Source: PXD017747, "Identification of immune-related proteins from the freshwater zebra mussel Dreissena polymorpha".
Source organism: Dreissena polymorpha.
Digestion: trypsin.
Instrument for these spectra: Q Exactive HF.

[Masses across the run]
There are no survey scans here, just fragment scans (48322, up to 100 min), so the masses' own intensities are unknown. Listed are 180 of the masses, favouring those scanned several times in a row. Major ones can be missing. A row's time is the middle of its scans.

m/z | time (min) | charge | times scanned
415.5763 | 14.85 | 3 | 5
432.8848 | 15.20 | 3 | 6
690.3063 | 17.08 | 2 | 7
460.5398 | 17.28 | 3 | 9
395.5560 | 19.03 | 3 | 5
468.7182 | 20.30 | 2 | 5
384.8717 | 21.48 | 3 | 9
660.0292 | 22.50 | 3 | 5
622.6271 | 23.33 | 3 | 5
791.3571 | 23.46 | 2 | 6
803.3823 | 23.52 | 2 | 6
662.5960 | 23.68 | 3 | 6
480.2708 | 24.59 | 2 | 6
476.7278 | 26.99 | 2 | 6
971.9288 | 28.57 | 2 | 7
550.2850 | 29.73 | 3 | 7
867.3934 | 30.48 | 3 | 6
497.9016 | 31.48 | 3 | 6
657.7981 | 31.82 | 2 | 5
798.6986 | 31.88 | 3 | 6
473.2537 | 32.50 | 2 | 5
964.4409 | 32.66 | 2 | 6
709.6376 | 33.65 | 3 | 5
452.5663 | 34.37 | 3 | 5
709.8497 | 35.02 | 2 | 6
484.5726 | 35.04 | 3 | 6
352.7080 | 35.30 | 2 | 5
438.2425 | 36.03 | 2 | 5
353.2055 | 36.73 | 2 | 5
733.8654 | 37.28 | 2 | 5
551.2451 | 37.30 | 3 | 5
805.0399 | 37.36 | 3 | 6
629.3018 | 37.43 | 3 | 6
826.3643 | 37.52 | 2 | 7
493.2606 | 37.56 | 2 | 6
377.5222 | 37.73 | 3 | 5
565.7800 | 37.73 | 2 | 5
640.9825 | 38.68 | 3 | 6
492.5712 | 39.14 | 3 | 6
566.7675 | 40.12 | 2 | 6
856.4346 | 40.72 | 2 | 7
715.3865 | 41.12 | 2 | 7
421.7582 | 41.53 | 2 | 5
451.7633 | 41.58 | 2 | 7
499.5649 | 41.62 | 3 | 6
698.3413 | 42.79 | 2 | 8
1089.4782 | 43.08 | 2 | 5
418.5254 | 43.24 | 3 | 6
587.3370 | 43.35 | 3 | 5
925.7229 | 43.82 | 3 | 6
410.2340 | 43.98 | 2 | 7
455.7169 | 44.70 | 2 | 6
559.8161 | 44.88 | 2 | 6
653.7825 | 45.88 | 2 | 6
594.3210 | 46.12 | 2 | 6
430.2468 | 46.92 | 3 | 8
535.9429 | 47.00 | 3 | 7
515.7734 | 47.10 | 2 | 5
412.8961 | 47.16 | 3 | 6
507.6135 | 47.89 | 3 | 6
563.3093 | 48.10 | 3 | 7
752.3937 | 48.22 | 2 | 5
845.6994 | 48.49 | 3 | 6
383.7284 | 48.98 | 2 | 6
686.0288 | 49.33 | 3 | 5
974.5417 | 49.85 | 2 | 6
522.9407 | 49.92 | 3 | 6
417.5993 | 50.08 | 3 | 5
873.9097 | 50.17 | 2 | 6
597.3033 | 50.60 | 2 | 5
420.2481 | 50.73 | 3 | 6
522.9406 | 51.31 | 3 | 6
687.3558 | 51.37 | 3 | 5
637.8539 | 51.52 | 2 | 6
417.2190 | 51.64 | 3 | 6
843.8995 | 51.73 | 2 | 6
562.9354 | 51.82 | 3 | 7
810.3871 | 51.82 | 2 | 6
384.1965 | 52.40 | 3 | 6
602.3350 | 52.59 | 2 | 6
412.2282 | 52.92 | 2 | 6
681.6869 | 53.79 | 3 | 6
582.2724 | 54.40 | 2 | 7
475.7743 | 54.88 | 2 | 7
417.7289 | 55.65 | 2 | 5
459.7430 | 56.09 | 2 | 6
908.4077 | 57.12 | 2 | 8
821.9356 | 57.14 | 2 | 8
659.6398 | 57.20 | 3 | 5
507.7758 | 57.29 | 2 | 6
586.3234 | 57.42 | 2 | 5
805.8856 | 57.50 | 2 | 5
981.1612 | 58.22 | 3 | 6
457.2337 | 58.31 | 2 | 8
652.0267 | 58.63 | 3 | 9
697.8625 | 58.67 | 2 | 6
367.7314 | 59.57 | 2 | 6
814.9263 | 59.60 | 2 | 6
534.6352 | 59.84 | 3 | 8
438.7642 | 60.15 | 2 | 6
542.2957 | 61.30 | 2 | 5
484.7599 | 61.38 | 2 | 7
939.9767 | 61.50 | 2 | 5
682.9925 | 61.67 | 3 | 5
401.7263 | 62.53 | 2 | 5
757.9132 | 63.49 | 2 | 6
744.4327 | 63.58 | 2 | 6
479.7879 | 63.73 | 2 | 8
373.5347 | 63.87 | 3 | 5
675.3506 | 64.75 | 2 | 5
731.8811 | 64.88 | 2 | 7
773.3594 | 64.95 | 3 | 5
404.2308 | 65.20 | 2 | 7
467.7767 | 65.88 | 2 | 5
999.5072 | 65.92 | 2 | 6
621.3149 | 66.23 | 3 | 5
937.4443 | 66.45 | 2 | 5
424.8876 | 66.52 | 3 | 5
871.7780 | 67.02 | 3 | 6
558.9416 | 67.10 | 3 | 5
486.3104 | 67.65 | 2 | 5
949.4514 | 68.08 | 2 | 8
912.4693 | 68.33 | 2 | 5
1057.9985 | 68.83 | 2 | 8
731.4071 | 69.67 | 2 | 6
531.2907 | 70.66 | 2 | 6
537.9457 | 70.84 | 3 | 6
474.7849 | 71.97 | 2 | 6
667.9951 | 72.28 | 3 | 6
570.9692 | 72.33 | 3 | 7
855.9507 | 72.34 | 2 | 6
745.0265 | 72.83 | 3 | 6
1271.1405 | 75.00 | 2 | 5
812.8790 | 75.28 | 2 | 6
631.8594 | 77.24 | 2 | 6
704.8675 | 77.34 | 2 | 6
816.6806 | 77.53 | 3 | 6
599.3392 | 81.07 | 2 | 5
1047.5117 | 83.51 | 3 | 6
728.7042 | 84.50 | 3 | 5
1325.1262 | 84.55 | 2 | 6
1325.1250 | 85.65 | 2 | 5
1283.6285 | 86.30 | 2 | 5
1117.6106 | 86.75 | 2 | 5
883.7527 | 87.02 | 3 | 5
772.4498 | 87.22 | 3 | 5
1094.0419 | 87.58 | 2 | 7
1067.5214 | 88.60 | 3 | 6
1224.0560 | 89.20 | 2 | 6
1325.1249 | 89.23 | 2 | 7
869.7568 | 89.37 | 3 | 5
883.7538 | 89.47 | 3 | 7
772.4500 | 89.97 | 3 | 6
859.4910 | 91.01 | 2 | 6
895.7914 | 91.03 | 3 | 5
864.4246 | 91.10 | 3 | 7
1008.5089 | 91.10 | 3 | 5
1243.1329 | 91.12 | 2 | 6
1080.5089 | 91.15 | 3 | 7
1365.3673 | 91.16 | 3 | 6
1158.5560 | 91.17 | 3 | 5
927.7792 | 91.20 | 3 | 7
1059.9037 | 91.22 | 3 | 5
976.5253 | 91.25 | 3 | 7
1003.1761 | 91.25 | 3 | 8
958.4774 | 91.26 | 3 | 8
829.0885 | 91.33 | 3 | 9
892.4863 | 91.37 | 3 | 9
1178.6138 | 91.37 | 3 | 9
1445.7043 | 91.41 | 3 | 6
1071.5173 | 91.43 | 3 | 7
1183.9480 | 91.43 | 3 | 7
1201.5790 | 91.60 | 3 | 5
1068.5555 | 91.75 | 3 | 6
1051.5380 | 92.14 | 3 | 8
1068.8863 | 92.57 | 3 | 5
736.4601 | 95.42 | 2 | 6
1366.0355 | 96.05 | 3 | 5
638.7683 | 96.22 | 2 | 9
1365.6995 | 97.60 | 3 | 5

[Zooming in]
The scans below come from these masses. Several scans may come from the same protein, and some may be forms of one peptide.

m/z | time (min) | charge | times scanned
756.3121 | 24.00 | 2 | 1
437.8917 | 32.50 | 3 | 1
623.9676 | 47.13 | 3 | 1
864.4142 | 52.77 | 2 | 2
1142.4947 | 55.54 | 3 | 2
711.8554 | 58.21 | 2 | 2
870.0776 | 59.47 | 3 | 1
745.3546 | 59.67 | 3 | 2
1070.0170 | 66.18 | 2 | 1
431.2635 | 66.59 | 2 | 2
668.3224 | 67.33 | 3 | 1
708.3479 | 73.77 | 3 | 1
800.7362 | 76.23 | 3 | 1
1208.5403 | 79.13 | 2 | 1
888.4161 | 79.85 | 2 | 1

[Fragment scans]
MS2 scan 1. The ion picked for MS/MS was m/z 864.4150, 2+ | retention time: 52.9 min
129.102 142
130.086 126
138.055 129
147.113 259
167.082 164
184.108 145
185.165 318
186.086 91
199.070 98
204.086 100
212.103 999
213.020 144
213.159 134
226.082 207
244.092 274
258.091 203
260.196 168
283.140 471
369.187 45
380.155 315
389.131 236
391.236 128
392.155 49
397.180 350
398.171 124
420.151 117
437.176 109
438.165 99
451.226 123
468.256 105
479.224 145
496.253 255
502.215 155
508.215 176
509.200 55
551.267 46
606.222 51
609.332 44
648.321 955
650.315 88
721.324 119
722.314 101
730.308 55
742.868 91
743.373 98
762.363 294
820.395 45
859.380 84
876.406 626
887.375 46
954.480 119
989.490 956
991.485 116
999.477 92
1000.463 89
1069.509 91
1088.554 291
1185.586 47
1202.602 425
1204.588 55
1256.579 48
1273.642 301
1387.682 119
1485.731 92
Top candidate: ENPNANVINNPC(+57.02)MLK
Estimated probability: 99%
Other candidates: none
Labelled peaks: {"internal NP": 212.10, "y8": 989.49, "y5": 648.32, "y7": 876.41, "internal PNA": 283.14, "y10": 1202.60, "internal NPNA": 397.18, "internal VI-28": 185.17, "y11": 1273.64, "y6": 762.36, "y9": 1088.55, "b2": 244.09, "y1": 147.11, "internal PNANV": 496.25, "internal PC(+57.02)M": 389.13, "b2-18": 226.08, "internal PC(+57.02)": 258.09, "b5-18": 508.22, "y2": 260.20, "internal PC(+57.02)ML": 502.22, "internal NP-28": 184.11, "y1-18": 129.10, "internal VI": 213.16, "y3": 391.24, "y1-17": 130.09, "y12": 1387.68, "b7-18": 721.32, "b4-18": 437.18, "b7-17": 722.31, "b4-17": 438.17, "y13^2 M+1": 743.37, "internal NA": 186.09, "y13^2": 742.87, "y7-17": 859.38, "b5-17": 509.20, "y4": 551.27, "internal PNANVI": 609.33}

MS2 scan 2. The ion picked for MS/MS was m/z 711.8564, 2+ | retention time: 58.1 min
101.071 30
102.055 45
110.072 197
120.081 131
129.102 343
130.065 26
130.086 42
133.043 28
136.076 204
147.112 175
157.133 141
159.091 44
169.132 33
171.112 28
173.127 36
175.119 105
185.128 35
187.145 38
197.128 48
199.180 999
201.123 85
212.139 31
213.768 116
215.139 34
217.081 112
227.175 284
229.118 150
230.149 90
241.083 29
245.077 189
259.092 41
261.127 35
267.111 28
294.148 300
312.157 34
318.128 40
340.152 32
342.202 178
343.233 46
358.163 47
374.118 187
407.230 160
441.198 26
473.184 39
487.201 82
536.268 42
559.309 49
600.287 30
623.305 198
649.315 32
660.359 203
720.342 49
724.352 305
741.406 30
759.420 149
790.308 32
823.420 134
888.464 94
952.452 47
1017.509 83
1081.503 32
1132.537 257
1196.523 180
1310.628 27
Top candidate: LLDEEVTSEIM(+15.99)K
Estimated probability: 99%
Other candidates: none
Labelled peaks: {"a2": 199.18, "y1-18": 129.10, "y6": 724.35, "y2": 294.15, "b2": 227.18, "y10-64": 1132.54, "y6-64": 660.36, "y5": 623.31, "internal DE": 245.08, "internal DEE": 374.12, "y10": 1196.52, "b3": 342.20, "y1": 147.11, "y3": 407.23, "internal LD": 229.12, "y7-64": 759.42, "y7": 823.42, "internal SE": 217.08, "y8-64": 888.46, "y2-64": 230.15, "internal VT": 201.12, "y9-64": 1017.51, "internal LDEE": 487.20, "y5-64": 559.31, "y8": 952.45, "internal LDE": 358.16, "y3-64": 343.23, "imm. E": 102.06, "y1-17": 130.09, "y4": 536.27, "internal EE": 259.09, "internal TSE": 318.13, "internal DEEV": 473.18, "internal VT-28": 173.13, "internal IM(+15.99)": 261.13, "y9": 1081.50, "internal LDE-18": 340.15, "b5": 600.29, "internal EE-18": 241.08}

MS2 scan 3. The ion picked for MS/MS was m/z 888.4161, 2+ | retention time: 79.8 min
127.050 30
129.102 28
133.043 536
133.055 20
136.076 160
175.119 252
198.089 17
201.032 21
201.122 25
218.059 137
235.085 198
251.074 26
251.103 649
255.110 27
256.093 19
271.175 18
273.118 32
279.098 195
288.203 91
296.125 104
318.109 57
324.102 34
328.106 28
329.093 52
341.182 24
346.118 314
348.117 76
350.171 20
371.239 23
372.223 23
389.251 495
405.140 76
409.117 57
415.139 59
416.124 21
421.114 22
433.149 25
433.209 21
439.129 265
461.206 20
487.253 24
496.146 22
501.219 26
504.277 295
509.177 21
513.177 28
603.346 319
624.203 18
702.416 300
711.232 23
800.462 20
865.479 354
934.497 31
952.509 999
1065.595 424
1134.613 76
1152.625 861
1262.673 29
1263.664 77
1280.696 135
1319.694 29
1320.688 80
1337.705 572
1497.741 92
Top candidate: DYC(+57.02)GQSLSYVVDTLR
Estimated probability: 99%
Other candidates: none
Labelled peaks: {"y8": 952.51, "y10": 1152.63, "a2": 251.10, "y12": 1337.71, "imm. C(cam)": 133.04, "y3": 389.25, "y9": 1065.60, "y7": 865.48, "y5": 603.35, "internal C(+57.02)GQ": 346.12, "y6": 702.42, "y4": 504.28, "b3": 439.13, "y1": 175.12, "b2": 279.10, "imm. Y": 136.08, "internal C(+57.02)G": 218.06, "y13": 1497.74, "y2": 288.20, "y12-17": 1320.69, "y11-17": 1263.66, "y10-18": 1134.61, "internal YC(+57.02)": 324.10, "internal GQS": 273.12, "y8-18": 934.50, "y11-18": 1262.67, "y12-18": 1319.69, "internal GQS-18": 255.11, "internal C(+57.02)GQS": 433.15, "internal SL": 201.12, "y4-17": 487.25, "y3-18": 371.24, "y3-17": 372.22, "b3-18": 421.11, "b4": 496.15, "internal YC(+57.02)GQ": 509.18, "internal SYV": 350.17, "b5": 624.20, "y2-17": 271.18}

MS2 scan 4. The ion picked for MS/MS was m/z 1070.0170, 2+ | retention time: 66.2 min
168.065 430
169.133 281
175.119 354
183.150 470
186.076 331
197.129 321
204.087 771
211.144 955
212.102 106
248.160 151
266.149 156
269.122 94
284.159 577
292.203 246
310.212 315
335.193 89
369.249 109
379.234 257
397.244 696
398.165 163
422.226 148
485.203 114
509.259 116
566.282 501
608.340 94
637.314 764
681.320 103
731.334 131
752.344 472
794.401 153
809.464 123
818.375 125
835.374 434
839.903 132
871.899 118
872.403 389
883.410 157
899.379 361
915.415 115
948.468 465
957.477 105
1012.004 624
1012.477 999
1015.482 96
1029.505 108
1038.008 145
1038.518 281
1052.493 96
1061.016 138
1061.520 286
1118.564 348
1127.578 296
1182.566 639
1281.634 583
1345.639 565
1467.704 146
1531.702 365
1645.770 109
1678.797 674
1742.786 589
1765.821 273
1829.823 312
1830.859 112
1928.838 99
Top candidate: LPVSPNGEYGILM(+15.99)DAGSSSTK
Estimated probability: 99%
Other candidates: none
Labelled peaks: {"y10": 1012.48, "b2": 211.14, "y7": 637.31, "b4": 397.24, "y17-64": 1678.80, "y12": 1182.57, "y17": 1742.79, "y13-64": 1281.63, "internal PVS": 284.16, "y13": 1345.64, "y6": 566.28, "y8": 752.34, "a2": 183.15, "y10-64": 948.47, "y15": 1531.70, "y9": 899.38, "y12-64": 1118.56, "internal PV": 197.13, "b3": 310.21, "y18": 1829.82, "b11": 1127.58, "prec-17^2": 1061.52, "internal PV-28": 169.13, "y18-64": 1765.82, "b4-18": 379.23, "b3-18": 292.20, "internal PNGE": 398.17, "internal PVS-18": 266.15, "b8": 794.40, "y2": 248.16, "y4": 422.23, "y15-64": 1467.70, "prec-18^2": 1061.02, "y17-64^2": 839.90, "y17^2": 871.90, "y5": 509.26, "y18^2": 915.42, "y16": 1645.77, "a4": 369.25, "internal PN": 212.10, "b9": 957.48, "internal PNG": 269.12, "b6": 608.34, "y3": 335.19}

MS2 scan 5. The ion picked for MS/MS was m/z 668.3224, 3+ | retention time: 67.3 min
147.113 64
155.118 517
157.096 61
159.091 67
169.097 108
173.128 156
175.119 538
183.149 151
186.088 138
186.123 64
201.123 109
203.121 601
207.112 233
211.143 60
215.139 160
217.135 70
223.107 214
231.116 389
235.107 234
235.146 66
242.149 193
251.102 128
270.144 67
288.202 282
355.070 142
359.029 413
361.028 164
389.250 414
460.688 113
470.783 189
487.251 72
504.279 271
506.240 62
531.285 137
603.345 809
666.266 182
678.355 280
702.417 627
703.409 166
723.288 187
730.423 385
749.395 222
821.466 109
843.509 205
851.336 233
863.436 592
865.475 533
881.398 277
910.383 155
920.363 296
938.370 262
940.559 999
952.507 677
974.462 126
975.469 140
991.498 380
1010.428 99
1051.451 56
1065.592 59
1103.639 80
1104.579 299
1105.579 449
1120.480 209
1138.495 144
Against scan 3, the neutral mass is about 227.13 Da heavier. Shared peaks include scan 3's y2, y3, y4, y5, y6, y7, y8 and y9. Moved by the same mass: that scan's b3 to 666.27 (b5 here), b4 to 723.29 (b6 here), b5 to 851.34 (b7 here).
Top candidate: ARDYC(+57.02)GQSLSYVVDTLR
Estimated probability: 90%
Other candidates: none
Labelled peaks: {"y5": 603.35, "y8": 952.51, "y6": 702.42, "y1": 175.12, "y7": 865.48, "y3": 389.25, "b8-18": 920.36, "y2": 288.20, "y4": 504.28, "b8": 938.37, "b7": 851.34, "b10-18": 1120.48, "b6": 723.29, "b5": 666.27, "a8": 910.38, "b10": 1138.50, "b8-18^2": 460.69, "y4-17": 487.25, "y3-18^2": 186.12, "b4": 506.24, "y9": 1065.59, "b9": 1051.45}
Apparently also in the isolation window: VMLQNAFNEIR [z=2] - b2 231.12, y4 531.29, y5 678.36, y6 749.40, y7 863.44, y8 991.50, y9 1104.58

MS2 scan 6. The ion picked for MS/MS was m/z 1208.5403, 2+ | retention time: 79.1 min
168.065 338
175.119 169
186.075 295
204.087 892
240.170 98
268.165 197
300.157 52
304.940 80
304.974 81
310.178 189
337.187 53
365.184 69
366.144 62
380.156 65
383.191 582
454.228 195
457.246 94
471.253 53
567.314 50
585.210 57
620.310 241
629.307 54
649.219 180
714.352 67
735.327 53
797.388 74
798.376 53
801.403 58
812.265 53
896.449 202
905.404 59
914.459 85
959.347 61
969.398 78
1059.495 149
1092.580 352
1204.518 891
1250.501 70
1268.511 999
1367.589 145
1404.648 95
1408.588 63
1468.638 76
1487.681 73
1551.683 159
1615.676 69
Top candidate: FSPGIDALM(+15.99)TVPSDM(+15.99)SDYFYK
Estimated probability: 90%
Other candidates: none
Labelled peaks: {"y10": 1268.51, "y10-64": 1204.52, "internal PGID": 383.19, "y4": 620.31, "internal PGI": 268.17, "internal PGIDA": 454.23, "y2": 310.18, "internal PSDM(+15.99)SD": 649.22, "y11": 1367.59, "y3": 457.25, "y7": 969.40, "y12": 1468.64, "y10-18": 1250.50, "y13": 1615.68, "y7-64": 905.40, "y5": 735.33, "internal IDA": 300.16, "internal PGIDAL": 567.31}

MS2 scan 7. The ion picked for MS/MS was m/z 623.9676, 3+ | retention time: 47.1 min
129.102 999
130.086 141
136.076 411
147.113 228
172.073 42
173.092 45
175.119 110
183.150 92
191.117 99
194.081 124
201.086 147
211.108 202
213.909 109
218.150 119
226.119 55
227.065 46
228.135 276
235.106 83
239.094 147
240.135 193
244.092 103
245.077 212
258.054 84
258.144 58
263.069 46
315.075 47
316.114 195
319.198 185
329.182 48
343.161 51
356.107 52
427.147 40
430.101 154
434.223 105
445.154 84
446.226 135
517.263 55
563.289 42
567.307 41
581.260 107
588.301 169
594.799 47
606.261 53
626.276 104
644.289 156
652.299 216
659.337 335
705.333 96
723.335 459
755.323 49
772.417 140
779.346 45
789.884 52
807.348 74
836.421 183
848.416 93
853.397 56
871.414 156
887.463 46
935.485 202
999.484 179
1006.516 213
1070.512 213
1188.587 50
Top candidate: VQDEAEKAYIAAM(+15.99)DTAK
Estimated probability: 99%
Other candidates: none
Labelled peaks: {"y1-18": 129.10, "y7": 723.34, "imm. Y": 136.08, "y7-64": 659.34, "b2": 228.14, "y1": 147.11, "y6": 652.30, "y10-64": 1006.52, "y10": 1070.51, "b2-17": 211.11, "y9-64": 935.49, "internal DEA": 316.11, "y3": 319.20, "y8": 836.42, "y9": 999.48, "y6-64": 588.30, "b8": 871.41, "y1-17": 130.09, "y8-64": 772.42, "y2": 218.15, "y5": 581.26, "y4": 434.22, "y7-18": 705.33, "internal DEAE": 445.15, "b8-18": 853.40, "y5-64": 517.26, "b3": 343.16, "internal AEK": 329.18}

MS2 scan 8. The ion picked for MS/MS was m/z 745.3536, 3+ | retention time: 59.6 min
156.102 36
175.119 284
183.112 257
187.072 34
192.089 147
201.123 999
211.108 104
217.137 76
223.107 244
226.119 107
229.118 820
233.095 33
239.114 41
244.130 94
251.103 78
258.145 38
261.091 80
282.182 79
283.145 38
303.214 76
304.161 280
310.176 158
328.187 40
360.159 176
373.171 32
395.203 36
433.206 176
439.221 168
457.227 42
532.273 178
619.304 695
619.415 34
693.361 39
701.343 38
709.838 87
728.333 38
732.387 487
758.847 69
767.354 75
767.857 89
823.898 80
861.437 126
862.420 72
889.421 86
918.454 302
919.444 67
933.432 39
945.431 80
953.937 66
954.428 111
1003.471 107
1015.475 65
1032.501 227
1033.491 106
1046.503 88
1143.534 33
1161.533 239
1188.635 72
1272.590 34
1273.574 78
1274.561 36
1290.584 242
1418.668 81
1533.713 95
Top candidate: EVVEMLDKEENGELSVEER
Estimated probability: 99%
Other candidates: none
Labelled peaks: {"a2": 201.12, "b2": 229.12, "y5": 619.30, "y6": 732.39, "y8": 918.45, "y1": 175.12, "y2": 304.16, "y11": 1290.58, "y10": 1161.53, "y9": 1032.50, "y4": 532.27, "internal VEM": 360.16, "y3": 433.21, "b4-18": 439.22, "b3-18": 310.18, "y7": 861.44, "y17^2": 1003.47, "b2-18": 211.11, "y13": 1533.71, "internal DK": 244.13, "y13^2 M+1": 767.86, "y12^2": 709.84, "y15^2": 889.42, "y12": 1418.67, "y14^2": 823.90, "internal EM": 261.09, "y16-17^2": 945.43, "y13^2": 767.35, "y13-17^2": 758.85, "y16^2": 953.94, "y9-17": 1015.48, "b4": 457.23, "b3": 328.19, "b6": 701.34, "internal KE": 258.15, "internal GE": 187.07, "y10-18": 1143.53, "internal EM-28": 233.10, "internal DKE": 373.17}

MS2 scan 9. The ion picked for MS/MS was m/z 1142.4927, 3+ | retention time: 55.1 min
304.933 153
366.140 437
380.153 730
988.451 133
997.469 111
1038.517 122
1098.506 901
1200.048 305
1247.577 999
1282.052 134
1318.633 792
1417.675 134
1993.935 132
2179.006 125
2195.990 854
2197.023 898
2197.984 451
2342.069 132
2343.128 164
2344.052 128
Top candidate: unassigned

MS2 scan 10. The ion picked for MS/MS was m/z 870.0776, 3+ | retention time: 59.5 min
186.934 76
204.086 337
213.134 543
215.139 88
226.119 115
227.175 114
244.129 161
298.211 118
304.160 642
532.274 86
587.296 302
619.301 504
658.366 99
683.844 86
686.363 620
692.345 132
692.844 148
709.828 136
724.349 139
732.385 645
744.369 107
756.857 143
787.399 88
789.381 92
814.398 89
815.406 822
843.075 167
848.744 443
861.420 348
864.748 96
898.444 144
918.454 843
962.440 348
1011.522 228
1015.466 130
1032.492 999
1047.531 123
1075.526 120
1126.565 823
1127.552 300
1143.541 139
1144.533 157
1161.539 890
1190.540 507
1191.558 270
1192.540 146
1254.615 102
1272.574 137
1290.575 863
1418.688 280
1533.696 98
Against scan 8, the neutral mass is about 374.17 Da heavier. The peaks in common include that scan's y6, y7, y8, y9, y10, y11, y12 and y13. Moved by the same mass: scan 8's b6 to 1075.53 (b9 here).
Top candidate: AMREVVEM(+15.99)LDKEENGELSVEER
Estimated probability: 99%
Other candidates: none
Labelled peaks: {"y9": 1032.49, "y10": 1161.54, "y11": 1290.58, "y8": 918.45, "b7": 815.41, "y6": 732.39, "y2": 304.16, "b6": 686.36, "b10": 1190.54, "y5": 619.30, "prec-64^3": 848.74, "y7": 861.42, "b8": 962.44, "b5": 587.30, "y12": 1418.69, "b9-64": 1011.52, "internal DK": 244.13, "b8-64": 898.44, "b12^2": 724.35, "y11-18": 1272.57, "y9-17": 1015.47, "a9": 1047.53, "b9": 1075.53, "a6": 658.37, "y13": 1533.70, "y4": 532.27}

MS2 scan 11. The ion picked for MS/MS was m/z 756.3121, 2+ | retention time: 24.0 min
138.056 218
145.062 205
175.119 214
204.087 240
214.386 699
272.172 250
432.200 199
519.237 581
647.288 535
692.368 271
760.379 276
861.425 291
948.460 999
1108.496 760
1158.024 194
Top candidate: GSDGSC(+57.02)STLQSC(+57.02)PR
Estimated probability: 99%
Other candidates: none
Labelled peaks: {"y8": 948.46, "y9": 1108.50, "y4": 519.24, "y5": 647.29, "y7": 861.43, "y6": 760.38, "y2": 272.17, "y1": 175.12, "b2": 145.06, "y3": 432.20}

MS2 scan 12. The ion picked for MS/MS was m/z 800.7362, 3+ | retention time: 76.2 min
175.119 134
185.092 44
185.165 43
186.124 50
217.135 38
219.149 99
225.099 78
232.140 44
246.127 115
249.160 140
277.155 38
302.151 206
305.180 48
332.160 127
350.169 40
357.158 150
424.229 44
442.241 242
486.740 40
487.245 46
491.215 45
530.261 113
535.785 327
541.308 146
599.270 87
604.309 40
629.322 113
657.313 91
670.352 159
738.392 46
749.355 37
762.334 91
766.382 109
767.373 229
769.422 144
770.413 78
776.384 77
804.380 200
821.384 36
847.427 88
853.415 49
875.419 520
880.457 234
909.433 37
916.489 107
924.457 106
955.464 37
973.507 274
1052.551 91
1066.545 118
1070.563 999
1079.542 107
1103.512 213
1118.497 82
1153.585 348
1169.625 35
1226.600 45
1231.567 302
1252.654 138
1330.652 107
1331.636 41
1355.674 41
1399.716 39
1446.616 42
Top candidate: IYGWHFAPMQVPGFVEVHSAK
Estimated probability: 99%
Other candidates: none
Labelled peaks: {"y10": 1070.56, "b7": 875.42, "y10^2": 535.79, "b10": 1231.57, "y9": 973.51, "y4": 442.24, "b9": 1103.51, "internal PGF": 302.15, "b6": 804.38, "y6": 670.35, "internal PMQ": 357.16, "y5": 541.31, "y7": 769.42, "a2": 249.16, "internal PGFVE": 530.26, "a5": 629.32, "b11": 1330.65, "y8": 916.49, "y10-18": 1052.55, "b5": 657.31, "a7": 847.43, "internal HS": 225.10, "a6": 776.38, "y3": 305.18, "b8^2 M+1": 487.25, "y4-18": 424.23, "b8^2": 486.74, "b2": 277.16, "y11": 1169.63}

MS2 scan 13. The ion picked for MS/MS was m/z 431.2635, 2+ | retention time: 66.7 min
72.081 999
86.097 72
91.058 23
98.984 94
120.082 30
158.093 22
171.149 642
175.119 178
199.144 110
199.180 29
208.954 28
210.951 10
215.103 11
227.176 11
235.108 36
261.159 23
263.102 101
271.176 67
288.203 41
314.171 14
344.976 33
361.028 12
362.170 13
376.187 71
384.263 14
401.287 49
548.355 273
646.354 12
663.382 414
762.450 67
Top candidate: VVDFLIR
Estimated probability: 99%
Other candidates: none
Labelled peaks: {"imm. V": 72.08, "a2": 171.15, "y5": 663.38, "y4": 548.36, "y1": 175.12, "b2": 199.14, "internal DF": 263.10, "imm. L/I": 86.10, "internal DFL": 376.19, "y6": 762.45, "y2-17": 271.18, "y3": 401.29, "y2": 288.20, "internal DF-28": 235.11, "imm. F": 120.08, "internal LI-28": 199.18, "internal FL": 261.16, "y1-17": 158.09, "y3-17": 384.26, "b3": 314.17, "internal VDF": 362.17, "y5-17": 646.35, "internal LI": 227.18, "internal VD": 215.10}

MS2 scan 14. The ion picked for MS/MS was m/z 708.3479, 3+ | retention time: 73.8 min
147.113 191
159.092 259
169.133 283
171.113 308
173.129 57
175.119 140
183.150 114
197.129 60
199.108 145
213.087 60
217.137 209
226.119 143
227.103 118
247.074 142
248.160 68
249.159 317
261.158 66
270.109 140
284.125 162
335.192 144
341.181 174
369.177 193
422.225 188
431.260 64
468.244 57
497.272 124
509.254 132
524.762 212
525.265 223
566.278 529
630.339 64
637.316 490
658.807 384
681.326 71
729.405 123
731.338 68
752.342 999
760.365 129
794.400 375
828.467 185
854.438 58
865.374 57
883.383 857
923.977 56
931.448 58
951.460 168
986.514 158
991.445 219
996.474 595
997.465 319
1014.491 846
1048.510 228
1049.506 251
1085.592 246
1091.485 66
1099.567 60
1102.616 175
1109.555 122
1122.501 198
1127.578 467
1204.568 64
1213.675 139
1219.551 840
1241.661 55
Against scan 4, the neutral mass is about 16.00 Da lighter. Shared peaks include scan 4's b11, y2, y3, y4, y5, y6, y7 and y8. Shifted by that mass: that scan's y9 to 883.38, y10 to 996.47.
Top candidate: LPVSPNGEYGILMDAGSSSTK
Estimated probability: 99%
Other candidates: none
Labelled peaks: {"y8": 752.34, "y9": 883.38, "b10": 1014.49, "y10": 996.47, "y6": 566.28, "y7": 637.32, "b11": 1127.58, "b8": 794.40, "b10-17": 997.47, "internal GI": 171.11, "internal PV-28": 169.13, "y1": 147.11, "y4": 422.23, "y3": 335.19, "internal MD": 247.07, "y5": 509.25, "y11": 1109.56, "a2": 183.15, "y2": 248.16, "internal PV": 197.13, "y9-18": 865.37}

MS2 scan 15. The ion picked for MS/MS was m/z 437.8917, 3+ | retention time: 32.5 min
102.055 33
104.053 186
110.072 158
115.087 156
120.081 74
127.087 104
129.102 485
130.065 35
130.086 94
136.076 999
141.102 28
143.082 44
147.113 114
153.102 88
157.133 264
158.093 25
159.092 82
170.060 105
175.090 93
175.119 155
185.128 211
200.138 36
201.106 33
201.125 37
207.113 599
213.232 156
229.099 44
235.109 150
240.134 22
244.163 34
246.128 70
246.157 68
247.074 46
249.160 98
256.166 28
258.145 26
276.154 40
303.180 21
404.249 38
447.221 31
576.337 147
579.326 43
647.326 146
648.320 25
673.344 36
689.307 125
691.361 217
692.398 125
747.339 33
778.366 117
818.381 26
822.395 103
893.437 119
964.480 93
Top candidate: AYIAAMDTAKEK
Estimated probability: 99%
Other candidates: none
Labelled peaks: {"imm. Y": 136.08, "a2": 207.11, "y1-18": 129.10, "internal IA-28": 157.13, "y6": 691.36, "internal IA": 185.13, "imm. M": 104.05, "internal AA-28": 115.09, "b2": 235.11, "y5": 576.34, "y8": 893.44, "y1": 147.11, "y7": 822.40, "y1-17": 130.09, "y9": 964.48, "internal MD": 247.07, "internal AA": 143.08, "y2": 276.15, "y3": 404.25, "y6-18": 673.34, "internal AK": 200.14, "imm. E": 102.06, "y8^2": 447.22, "internal IAA": 256.17, "y2-18": 258.15}

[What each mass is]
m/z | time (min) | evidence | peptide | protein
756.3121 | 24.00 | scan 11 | GSDGSC(+57.02)STLQSC(+57.02)PR | Dipeptidyl peptidase 1 (A0A9D4JS42)
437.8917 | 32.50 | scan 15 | AYIAAMDTAKEK | 14-3-3 domain-containing protein (A0A9D4IB75)
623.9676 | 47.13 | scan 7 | VQDEAEKAYIAAM(+15.99)DTAK | 14-3-3 domain-containing protein (A0A9D4IB75)
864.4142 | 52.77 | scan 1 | ENPNANVINNPC(+57.02)MLK | Uncharacterized protein (A0A9D4KAV0)
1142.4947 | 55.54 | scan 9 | not assigned | -
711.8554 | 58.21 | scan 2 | LLDEEVTSEIM(+15.99)K | Uncharacterized protein (A0A9D4KAV0)
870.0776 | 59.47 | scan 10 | AMREVVEM(+15.99)LDKEENGELSVEER | 14-3-3 domain-containing protein (A0A9D4IB75)
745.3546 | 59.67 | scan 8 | EVVEMLDKEENGELSVEER | 14-3-3 domain-containing protein (A0A9D4IB75)
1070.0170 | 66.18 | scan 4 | LPVSPNGEYGILM(+15.99)DAGSSSTK | Uncharacterized protein (A0A9D4KAV0)
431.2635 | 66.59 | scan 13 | VVDFLIR | Uncharacterized protein (A0A9D4KAV0)
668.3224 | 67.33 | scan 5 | ARDYC(+57.02)GQSLSYVVDTLR | Uncharacterized protein (A0A9D4KAV0)
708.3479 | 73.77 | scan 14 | LPVSPNGEYGILMDAGSSSTK | Uncharacterized protein (A0A9D4KAV0)
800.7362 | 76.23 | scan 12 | IYGWHFAPMQVPGFVEVHSAK | Uncharacterized protein (A0A9D4KAV0)
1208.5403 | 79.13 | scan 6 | FSPGIDALM(+15.99)TVPSDM(+15.99)SDYFYK | Uncharacterized protein (A0A9D4KAV0)
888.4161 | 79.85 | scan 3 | DYC(+57.02)GQSLSYVVDTLR | Uncharacterized protein (A0A9D4KAV0)

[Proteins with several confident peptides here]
- Scans 1, 2, 3, 4, 5, 6, 12, 13 and 14: 8 peptides of Uncharacterized protein (DPMN_109762, A0A9D4KAV0). These scans cover residues 18-38, 41-82, 111-122, 230-251 and 342-358 of its 427 residues.
- Scans 7, 8, 10 and 15: 4 peptides of 14-3-3 domain-containing protein (DPMN_189858, A0A9D4IB75). These scans cover residues 26-47 and 148-166 of its 248 residues.